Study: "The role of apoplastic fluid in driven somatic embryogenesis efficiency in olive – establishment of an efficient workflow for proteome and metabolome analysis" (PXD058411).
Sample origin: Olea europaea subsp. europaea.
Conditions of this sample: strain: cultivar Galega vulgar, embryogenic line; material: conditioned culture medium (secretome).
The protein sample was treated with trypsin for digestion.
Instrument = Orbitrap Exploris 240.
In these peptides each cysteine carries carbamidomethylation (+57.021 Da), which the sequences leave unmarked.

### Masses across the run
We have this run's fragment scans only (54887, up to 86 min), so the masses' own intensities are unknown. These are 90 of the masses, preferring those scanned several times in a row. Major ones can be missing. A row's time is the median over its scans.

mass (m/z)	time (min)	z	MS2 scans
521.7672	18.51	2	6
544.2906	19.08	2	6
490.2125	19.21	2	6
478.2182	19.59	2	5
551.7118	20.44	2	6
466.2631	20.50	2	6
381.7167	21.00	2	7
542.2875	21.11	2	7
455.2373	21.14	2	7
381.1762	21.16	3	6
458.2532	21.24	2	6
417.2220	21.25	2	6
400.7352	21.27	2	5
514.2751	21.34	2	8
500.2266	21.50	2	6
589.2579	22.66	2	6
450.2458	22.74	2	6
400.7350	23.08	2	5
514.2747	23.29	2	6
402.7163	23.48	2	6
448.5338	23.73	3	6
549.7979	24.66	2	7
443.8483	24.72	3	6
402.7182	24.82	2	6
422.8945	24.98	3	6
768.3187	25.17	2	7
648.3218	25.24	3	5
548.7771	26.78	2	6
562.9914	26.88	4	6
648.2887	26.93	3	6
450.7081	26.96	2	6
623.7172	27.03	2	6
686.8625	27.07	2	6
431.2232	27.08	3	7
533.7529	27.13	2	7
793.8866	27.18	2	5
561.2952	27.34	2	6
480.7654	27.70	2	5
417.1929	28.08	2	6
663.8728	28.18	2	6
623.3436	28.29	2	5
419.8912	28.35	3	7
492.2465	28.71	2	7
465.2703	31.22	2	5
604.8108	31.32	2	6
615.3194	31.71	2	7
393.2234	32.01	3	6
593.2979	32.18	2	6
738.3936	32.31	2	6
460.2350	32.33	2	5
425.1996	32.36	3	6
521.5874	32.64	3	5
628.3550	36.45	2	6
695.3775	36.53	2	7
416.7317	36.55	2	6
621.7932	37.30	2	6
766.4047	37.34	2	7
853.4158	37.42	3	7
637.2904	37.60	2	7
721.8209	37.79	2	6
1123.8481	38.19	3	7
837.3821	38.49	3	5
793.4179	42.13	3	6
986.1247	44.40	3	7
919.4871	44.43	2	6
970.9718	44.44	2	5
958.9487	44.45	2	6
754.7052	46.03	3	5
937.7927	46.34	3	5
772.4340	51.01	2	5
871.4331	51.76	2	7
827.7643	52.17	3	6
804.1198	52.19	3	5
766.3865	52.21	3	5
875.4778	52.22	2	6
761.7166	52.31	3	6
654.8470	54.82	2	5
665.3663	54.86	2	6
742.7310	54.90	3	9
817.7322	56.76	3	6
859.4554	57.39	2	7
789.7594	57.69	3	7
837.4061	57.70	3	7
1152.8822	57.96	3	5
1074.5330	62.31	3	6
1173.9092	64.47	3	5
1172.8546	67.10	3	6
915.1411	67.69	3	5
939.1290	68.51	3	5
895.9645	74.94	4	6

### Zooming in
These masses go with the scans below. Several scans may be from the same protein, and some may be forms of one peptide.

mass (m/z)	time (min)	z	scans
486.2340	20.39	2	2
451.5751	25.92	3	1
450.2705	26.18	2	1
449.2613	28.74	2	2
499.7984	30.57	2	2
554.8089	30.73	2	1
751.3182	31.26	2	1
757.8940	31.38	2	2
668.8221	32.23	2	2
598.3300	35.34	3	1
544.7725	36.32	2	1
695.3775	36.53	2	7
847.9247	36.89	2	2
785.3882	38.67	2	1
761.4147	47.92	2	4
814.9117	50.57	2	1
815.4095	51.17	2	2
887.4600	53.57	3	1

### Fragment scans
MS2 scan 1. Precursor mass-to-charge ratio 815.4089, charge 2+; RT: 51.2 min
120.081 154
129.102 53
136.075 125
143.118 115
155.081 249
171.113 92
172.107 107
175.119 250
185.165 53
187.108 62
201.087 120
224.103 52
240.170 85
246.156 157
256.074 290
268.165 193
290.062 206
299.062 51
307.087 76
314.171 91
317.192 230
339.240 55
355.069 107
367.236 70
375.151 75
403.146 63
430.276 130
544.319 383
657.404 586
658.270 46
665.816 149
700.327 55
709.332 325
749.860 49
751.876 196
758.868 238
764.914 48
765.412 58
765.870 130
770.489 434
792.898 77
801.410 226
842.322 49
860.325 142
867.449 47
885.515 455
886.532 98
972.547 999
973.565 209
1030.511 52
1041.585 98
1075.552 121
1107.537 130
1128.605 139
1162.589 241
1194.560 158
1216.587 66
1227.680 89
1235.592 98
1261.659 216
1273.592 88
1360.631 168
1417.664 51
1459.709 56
Peak assignments: 867.449 is y7, 1030.511 is y8, 1216.587 is y9, 201.087 is b2, 314.171 is b3, 129.102 is y1-H2O, 136.075 is immonium Y
Hits:
* AEIVWYYEDVITK selected as M+1 0.65
* something else 0.35
From: Transferase, transferring glycosyl groups (OLEA9_A002750, A0A8S0U924), if the peptide is right

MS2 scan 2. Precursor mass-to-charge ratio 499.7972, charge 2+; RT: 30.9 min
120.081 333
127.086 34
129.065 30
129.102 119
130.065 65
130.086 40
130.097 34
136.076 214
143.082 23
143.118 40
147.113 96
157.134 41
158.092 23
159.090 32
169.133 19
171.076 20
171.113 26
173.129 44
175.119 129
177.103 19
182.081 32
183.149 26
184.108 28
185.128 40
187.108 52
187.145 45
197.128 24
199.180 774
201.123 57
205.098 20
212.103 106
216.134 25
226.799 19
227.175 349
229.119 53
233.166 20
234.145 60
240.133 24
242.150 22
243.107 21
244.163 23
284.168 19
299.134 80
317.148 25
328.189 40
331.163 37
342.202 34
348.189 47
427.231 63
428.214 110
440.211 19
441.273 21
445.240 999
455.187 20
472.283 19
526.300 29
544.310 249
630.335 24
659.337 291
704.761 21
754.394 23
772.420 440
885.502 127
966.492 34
Peak assignments: 147.113 is y1, 234.145 is y2, 348.189 is y3, 445.240 is y4, 544.310 is y5, 659.337 is y6, 772.420 is y7, 885.502 is y8, 227.175 is b2, 129.102 is y1-H2O, 130.086 is y1-NH3, 216.134 is y2-H2O, 331.163 is y3-NH3, 427.231 is y4-H2O, 428.214 is y4-NH3, 526.300 is y5-H2O, 199.180 is a2, 169.133 is int(VP-CO), 184.108 is int(PN-CO), 197.128 is int(VP), 201.123 is int(ID-CO), 212.103 is int(PN), 229.119 is int(ID), 299.134 is int(PNS), 328.189 is int(IDV), 342.202 is int(LID), 441.273 is int(LIDV)
Hits:
* ILIDVPNSK 0.99
From: Aspartyl protease AED3-like (OLEA9_A102087, A0A8S0PFA9)

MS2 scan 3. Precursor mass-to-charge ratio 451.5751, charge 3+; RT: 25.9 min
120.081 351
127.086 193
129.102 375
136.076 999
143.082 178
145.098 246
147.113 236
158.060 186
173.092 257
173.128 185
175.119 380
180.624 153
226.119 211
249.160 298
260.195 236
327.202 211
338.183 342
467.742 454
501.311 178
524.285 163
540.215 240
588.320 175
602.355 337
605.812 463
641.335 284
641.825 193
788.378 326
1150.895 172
Peak assignments: 175.119 is y1, 226.119 is y3(2+), 467.742 is y7(2+), 524.285 is y8(2+), 605.812 is y9(2+), 641.335 is y10(2+), 143.082 is b2, 120.081 is immonium F, 136.076 is immonium Y
Hits:
* AAYIP[+15.9949]VRDEFR 0.30
* something else 0.70
From: Aspartyl protease AED3-like (OLEA9_A102087, A0A8S0PFA9), if the peptide is right

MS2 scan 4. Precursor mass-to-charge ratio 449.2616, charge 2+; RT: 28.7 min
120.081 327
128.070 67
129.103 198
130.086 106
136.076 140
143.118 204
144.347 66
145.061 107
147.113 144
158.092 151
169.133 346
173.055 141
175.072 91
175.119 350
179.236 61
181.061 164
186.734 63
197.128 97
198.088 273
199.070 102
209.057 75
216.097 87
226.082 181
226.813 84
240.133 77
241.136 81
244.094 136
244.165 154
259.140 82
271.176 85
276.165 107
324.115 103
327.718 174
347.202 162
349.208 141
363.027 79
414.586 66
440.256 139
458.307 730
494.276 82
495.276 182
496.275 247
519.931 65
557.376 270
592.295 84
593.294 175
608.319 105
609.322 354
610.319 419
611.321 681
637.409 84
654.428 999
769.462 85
Peak assignments: 175.119 is y1, 458.307 is y4, 557.376 is y5, 654.428 is y6, 327.718 is y6(2+), 769.462 is y7, 244.094 is b2, 610.319 is b6, 158.092 is y1-NH3, 271.176 is y2-NH3, 226.082 is b2-H2O, 324.115 is b3-NH3, 593.294 is b6-NH3, 216.097 is a2, 440.256 is prec-H2O(2+), 169.133 is int(PV-CO), 197.128 is int(PV)
Hits:
* QDPVGILR 0.99
From: Transferase, transferring glycosyl groups (OLEA9_A002750, A0A8S0U924)

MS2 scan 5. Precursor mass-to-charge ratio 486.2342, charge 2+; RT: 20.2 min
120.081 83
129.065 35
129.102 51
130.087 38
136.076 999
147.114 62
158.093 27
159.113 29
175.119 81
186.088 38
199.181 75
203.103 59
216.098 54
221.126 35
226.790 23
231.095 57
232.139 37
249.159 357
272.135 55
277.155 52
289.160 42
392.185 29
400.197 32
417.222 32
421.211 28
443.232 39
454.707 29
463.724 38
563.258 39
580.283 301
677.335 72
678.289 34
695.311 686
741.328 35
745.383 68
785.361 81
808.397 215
Peak assignments: none made
Hits: unidentified

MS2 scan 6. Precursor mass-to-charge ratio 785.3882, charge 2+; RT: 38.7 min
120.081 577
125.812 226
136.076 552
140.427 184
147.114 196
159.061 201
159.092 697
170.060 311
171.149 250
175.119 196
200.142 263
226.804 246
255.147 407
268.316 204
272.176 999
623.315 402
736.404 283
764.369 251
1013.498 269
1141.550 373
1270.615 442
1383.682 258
Peak assignments: 147.114 is y1, 623.315 is y5, 736.404 is y6, 1013.498 is y8, 1141.550 is y10, 1270.615 is y11, 1383.682 is y12, 272.176 is a2, 136.076 is immonium Y, 159.092 is immonium W
Hits:
* WLEGANYLGQQYK 0.99
From: Transferase, transferring glycosyl groups (OLEA9_A002750, A0A8S0U924)

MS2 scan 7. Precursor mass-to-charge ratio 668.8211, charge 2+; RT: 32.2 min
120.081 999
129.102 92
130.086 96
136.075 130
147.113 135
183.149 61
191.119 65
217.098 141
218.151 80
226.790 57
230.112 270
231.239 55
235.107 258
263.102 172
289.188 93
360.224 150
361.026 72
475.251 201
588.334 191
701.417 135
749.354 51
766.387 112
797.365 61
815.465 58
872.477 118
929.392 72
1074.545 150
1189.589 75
Peak assignments: 147.113 is y1, 218.151 is y2, 289.188 is y3, 360.224 is y4, 475.251 is y5, 588.334 is y6, 701.417 is y7, 815.465 is y8, 872.477 is y9, 1074.545 is y11, 263.102 is b2, 129.102 is y1-H2O, 130.086 is y1-NH3, 235.107 is a2, 120.081 is immonium F
Hits:
* FDSDGNLIDAAAK 0.99
From: NAD(P)H dehydrogenase (quinone) (OLEA9_A102982, A0A8S0UTJ8)

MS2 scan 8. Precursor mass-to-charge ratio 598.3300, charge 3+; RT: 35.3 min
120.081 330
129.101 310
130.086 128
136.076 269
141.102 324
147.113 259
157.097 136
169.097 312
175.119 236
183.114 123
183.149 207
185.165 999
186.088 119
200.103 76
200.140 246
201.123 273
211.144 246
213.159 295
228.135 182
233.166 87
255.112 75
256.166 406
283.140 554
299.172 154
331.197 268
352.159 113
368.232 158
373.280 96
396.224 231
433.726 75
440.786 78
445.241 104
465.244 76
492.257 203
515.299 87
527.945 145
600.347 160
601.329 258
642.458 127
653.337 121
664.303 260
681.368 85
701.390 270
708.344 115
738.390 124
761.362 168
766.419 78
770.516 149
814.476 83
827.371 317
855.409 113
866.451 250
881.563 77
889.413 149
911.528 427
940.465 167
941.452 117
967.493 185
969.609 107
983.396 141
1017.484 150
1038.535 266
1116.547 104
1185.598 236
Peak assignments: 147.113 is y1, 331.197 is y3, 445.241 is y4, 681.368 is y6, 738.390 is y7, 866.451 is y9, 433.726 is y9(2+), 967.493 is y10, 1038.535 is y11, 1185.598 is y12, 213.159 is b2, 129.101 is y1-H2O, 130.086 is y1-NH3, 157.097 is y3-H2O(2+), 185.165 is a2, 186.088 is int(GAG), 283.140 is int(PAN), 299.172 is int(ANI), 396.224 is int(PANI), 120.081 is immonium F
Hits:
* LVPANIFATGAGHVNPSK 0.99
From: Subtilisin-like protease (OLEA9_A036385, A0A8S0QXH7)

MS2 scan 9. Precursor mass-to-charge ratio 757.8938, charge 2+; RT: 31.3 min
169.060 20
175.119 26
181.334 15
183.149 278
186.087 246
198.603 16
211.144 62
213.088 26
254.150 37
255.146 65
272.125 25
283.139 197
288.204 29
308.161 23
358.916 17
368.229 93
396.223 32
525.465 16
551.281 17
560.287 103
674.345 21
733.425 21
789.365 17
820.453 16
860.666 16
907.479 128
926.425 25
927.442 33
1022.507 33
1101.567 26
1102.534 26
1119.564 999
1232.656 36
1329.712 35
Peak assignments: 175.119 is y1, 733.425 is y7, 820.453 is y8, 907.479 is y9, 1022.507 is y10, 1119.564 is y11, 560.287 is y11(2+), 1232.656 is y12, 1329.712 is y13, 186.087 is b2, 283.139 is b3, 396.223 is b4, 926.425 is b10, 1101.567 is y11-H2O, 1102.534 is y11-NH3, 551.281 is y11-H2O(2+), 169.060 is b2-NH3, 255.146 is a3, 368.229 is a4, 183.149 is int(PI-CO), 211.144 is int(PI), 213.088 is int(PD)
Hits:
* ANPIPDSSGSITISR 0.99
From: a variant or close relative of Receptor-like serine/threonine-protein kinase (OLEA9_A034592, A0A8S0STX9)

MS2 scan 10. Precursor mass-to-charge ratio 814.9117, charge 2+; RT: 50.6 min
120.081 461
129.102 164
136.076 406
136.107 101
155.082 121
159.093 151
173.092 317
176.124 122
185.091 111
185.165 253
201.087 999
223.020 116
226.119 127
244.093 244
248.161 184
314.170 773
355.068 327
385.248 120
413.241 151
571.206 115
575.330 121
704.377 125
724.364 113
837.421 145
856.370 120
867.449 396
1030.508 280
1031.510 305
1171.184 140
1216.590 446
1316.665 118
Peak assignments: 248.161 is y2, 704.377 is y6, 867.449 is y7, 1030.508 is y8, 1216.590 is y9, 201.087 is b2, 314.170 is b3, 413.241 is b4, 129.102 is y1-H2O, 173.092 is a2, 385.248 is a4, 571.206 is int(YYED), 136.076 is immonium Y, 159.093 is immonium W, 1031.510 is y8 M+1
Hits:
* AEIVWYYEDVITK 0.99
From: Transferase, transferring glycosyl groups (OLEA9_A002750, A0A8S0U924)

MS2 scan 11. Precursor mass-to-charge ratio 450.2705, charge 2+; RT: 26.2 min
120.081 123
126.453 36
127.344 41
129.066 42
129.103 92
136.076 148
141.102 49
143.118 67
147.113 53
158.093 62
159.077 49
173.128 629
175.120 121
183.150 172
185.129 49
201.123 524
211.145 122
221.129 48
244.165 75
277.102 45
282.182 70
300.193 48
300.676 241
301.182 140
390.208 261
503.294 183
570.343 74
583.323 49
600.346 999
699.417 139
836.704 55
Peak assignments: 175.120 is y1, 390.208 is y4, 503.294 is y5, 600.346 is y6, 300.676 is y6(2+), 699.417 is y7, 201.123 is b2, 300.193 is b3, 158.093 is y1-NH3, 583.323 is y6-NH3, 282.182 is b3-H2O, 173.128 is a2, 159.077 is int(AS), 183.150 is int(PI-CO), 185.129 is int(IA), 211.145 is int(PI)
Hits:
* SIVPIASGR 0.99
From: Aspartyl protease AED3-like (OLEA9_A102087, A0A8S0PFA9)

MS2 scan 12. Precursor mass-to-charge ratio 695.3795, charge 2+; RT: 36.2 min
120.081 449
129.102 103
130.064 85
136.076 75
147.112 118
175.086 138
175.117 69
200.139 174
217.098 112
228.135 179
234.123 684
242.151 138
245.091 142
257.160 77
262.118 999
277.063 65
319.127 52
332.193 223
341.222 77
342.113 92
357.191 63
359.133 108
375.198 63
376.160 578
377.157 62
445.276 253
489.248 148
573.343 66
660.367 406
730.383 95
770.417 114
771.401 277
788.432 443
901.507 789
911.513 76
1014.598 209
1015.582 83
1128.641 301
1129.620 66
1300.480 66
Peak assignments: 147.112 is y1, 332.193 is y3, 445.276 is y4, 573.343 is y5, 660.367 is y6, 788.432 is y7, 901.507 is y8, 1014.598 is y9, 1128.641 is y10, 262.118 is b2, 376.160 is b3, 489.248 is b4, 730.383 is b6, 129.102 is y1-H2O, 257.160 is y2-H2O, 770.417 is y7-H2O, 771.401 is y7-NH3, 245.091 is b2-NH3, 359.133 is b3-NH3, 234.123 is a2, 200.139 is int(NI-CO), 228.135 is int(NI), 242.151 is int(IQ), 120.081 is immonium F
Hits:
* NFNIIQSQLGQK 0.99
From: Transferase, transferring glycosyl groups (OLEA9_A002750, A0A8S0U924)

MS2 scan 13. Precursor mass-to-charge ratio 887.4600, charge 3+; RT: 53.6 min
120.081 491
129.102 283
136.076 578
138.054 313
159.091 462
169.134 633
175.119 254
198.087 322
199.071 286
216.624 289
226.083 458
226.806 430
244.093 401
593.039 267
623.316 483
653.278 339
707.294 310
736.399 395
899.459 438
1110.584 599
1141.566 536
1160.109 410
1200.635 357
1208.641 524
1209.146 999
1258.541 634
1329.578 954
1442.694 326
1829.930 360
Peak assignments: 623.316 is y5, 736.399 is y6, 899.459 is y7, 1141.566 is y10, 1110.584 is y19(2+), 1160.109 is y20(2+), 1208.641 is y21(2+), 244.093 is b2, 129.102 is y1-H2O, 226.083 is b2-H2O, 136.076 is immonium Y, 159.091 is immonium W, 1209.146 is y21(2+) M+1
Hits:
* QDPVGILRPNWLEGANYLGQQYK selected as M+1 0.90
From: Transferase, transferring glycosyl groups (OLEA9_A002750, A0A8S0U924)

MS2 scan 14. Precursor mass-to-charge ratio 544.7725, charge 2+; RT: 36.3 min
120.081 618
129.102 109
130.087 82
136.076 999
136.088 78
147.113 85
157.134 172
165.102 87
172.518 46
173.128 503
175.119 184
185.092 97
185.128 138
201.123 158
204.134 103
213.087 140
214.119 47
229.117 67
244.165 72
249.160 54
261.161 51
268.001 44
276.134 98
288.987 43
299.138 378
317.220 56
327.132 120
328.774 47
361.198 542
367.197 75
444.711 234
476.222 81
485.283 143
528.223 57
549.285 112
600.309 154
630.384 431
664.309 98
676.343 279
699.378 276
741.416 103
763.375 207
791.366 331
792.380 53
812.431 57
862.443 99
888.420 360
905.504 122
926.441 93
Peak assignments: 175.119 is y1, 361.198 is y2, 476.222 is y3, 676.343 is y5, 791.366 is y6, 888.420 is y7, 444.711 is y7(2+), 201.123 is b2, 173.128 is a2
Hits:
* SLPDSIDWR 0.99
From: Actinidain (OLEA9_A111535, A0A8S0RSJ6)

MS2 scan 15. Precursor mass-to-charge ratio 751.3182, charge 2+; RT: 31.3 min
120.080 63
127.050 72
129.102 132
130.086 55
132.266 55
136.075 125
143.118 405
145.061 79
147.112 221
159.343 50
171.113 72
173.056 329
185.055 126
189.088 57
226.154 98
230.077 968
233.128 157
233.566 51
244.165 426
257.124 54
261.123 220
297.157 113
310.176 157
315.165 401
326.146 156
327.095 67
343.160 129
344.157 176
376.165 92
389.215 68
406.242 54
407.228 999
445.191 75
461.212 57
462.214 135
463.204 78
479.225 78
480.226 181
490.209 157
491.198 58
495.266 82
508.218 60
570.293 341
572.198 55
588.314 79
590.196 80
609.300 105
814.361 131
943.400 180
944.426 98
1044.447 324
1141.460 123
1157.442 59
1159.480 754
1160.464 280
Peak assignments: 147.112 is y1, 310.176 is y2, 407.228 is y3, 570.293 is y4, 814.361 is y6, 943.400 is y7, 1044.447 is y8, 1159.480 is y9, 173.056 is b2, 230.077 is b3, 343.160 is b4, 129.102 is y1-H2O, 130.086 is y1-NH3, 389.215 is y3-H2O, 463.204 is y7-H2O(2+), 1141.460 is y9-H2O, 145.061 is a2, 315.165 is a4, 143.118 is int(GI-CO), 171.113 is int(GI), 233.128 is int(YP-CO), 261.123 is int(YP), 136.075 is immonium Y
Hits:
* N[+0.9840]GGIDTEEDYPYK 0.98
From: Actinidain (OLEA9_A111535, A0A8S0RSJ6)

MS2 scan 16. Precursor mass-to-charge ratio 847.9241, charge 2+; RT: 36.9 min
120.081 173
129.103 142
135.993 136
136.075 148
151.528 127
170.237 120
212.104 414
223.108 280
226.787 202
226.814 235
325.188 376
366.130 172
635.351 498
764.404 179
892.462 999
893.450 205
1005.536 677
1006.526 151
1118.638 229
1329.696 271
Peak assignments: 635.351 is y5, 764.404 is y6, 892.462 is y7, 1005.536 is y8, 1118.638 is y9, 1329.696 is y11, 366.130 is b3, 223.108 is a2, 212.104 is int(PN), 325.188 is int(PNL), 136.075 is immonium Y
Hits:
* SYDPNLIQEPTVYR 0.90
From: Cyanate hydratase (CYN, A0A8S0SQJ8)

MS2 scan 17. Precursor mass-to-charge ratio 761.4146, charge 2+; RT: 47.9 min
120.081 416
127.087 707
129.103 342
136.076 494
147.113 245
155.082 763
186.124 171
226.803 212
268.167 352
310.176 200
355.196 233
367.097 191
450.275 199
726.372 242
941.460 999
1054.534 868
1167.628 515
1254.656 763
Peak assignments: 147.113 is y1, 310.176 is y2, 726.372 is y6, 941.460 is y8, 1054.534 is y9, 1167.628 is y10, 1254.656 is y11, 155.082 is b2, 268.167 is b3, 355.196 is b4, 129.103 is y1-H2O, 450.275 is b5-H2O, 127.087 is a2, 136.076 is immonium Y
Hits:
* GPLSLLSQTDSLYK 0.99
From: Aspartyl protease AED3-like (OLEA9_A102087, A0A8S0PFA9)

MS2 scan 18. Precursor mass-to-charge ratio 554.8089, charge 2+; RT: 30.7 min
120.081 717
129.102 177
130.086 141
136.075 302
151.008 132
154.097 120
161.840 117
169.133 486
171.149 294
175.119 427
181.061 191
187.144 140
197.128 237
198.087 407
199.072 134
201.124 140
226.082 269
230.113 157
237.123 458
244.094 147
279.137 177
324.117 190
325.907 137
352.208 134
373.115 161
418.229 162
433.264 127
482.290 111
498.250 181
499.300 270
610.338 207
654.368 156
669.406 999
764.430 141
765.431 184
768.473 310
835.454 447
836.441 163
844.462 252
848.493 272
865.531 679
Compared with scan 4, this peptide measures about 211.09 Da heavier. The peaks in common include that scan's b2. Moved by the same mass, divided by the ion's charge: scan 4's y4 to 669.406 (y6 here), y5 to 768.473 (y7 here), y6 to 865.531 (y8 here), y6(2+) to 433.264 (y8(2+) here).
Peak assignments: 230.113 is y2, 499.300 is y4, 669.406 is y6, 768.473 is y7, 865.531 is y8, 433.264 is y8(2+), 244.094 is b2, 848.493 is y8-NH3, 226.082 is b2-H2O, 324.117 is b3-NH3
Hits:
* QDPVGILRPN 0.99
From: Transferase, transferring glycosyl groups (OLEA9_A002750, A0A8S0U924)

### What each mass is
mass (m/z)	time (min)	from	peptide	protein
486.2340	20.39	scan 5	not assigned	-
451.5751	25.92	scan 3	AAYIP[+15.9949]VRDEFR (only a guess)	Aspartyl protease AED3-like (A0A8S0PFA9), if the peptide is right
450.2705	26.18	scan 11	SIVPIASGR	Aspartyl protease AED3-like (A0A8S0PFA9)
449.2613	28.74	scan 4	QDPVGILR	Transferase, transferring glycosyl groups (A0A8S0U924)
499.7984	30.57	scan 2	ILIDVPNSK	Aspartyl protease AED3-like (A0A8S0PFA9)
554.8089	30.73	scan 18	QDPVGILRPN	Transferase, transferring glycosyl groups (A0A8S0U924)
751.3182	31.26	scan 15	N[+0.9840]GGIDTEEDYPYK	Actinidain (A0A8S0RSJ6)
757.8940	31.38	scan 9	ANPIPDSSGSITISR	a variant or close relative of Receptor-like serine/threonine-protein kinase (A0A8S0STX9)
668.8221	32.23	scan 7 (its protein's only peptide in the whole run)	FDSDGNLIDAAAK	NAD(P)H dehydrogenase (quinone) (A0A8S0UTJ8) (rests on one peptide)
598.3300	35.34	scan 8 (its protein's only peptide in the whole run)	LVPANIFATGAGHVNPSK	Subtilisin-like protease (A0A8S0QXH7) (rests on one peptide)
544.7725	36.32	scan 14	SLPDSIDWR	Actinidain (A0A8S0RSJ6)
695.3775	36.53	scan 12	NFNIIQSQLGQK	Transferase, transferring glycosyl groups (A0A8S0U924)
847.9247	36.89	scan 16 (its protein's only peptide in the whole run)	SYDPNLIQEPTVYR	CYN (rests on one peptide)
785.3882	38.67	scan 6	WLEGANYLGQQYK	Transferase, transferring glycosyl groups (A0A8S0U924)
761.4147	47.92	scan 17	GPLSLLSQTDSLYK	Aspartyl protease AED3-like (A0A8S0PFA9)
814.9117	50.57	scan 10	AEIVWYYEDVITK	Transferase, transferring glycosyl groups (A0A8S0U924)
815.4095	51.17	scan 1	AEIVWYYEDVITK selected as M+1 (uncertain)	Transferase, transferring glycosyl groups (A0A8S0U924), if the peptide is right
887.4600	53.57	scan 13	QDPVGILRPNWLEGANYLGQQYK selected as M+1	Transferase, transferring glycosyl groups (A0A8S0U924)

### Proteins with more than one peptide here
- Scans 2, 11 and 17: 3 peptides of Aspartyl protease AED3-like (OLEA9_A102087, A0A8S0PFA9). These scans cover residues 78-86, 220-233 and 414-422 of its 431 residues. Scan 3 may belong here too.
- Scans 4, 6, 10, 12, 13 and 18: 6 peptides of Transferase, transferring glycosyl groups (OLEA9_A002750, A0A8S0U924). These scans cover residues 64-75, 101-123 and 134-146 of its 216 residues. Scan 1 may belong here too.
- Scans 14 and 15: 2 peptides of Actinidain (OLEA9_A111535, A0A8S0RSJ6). These scans cover residues 142-150 and 221-233 of its 476 residues.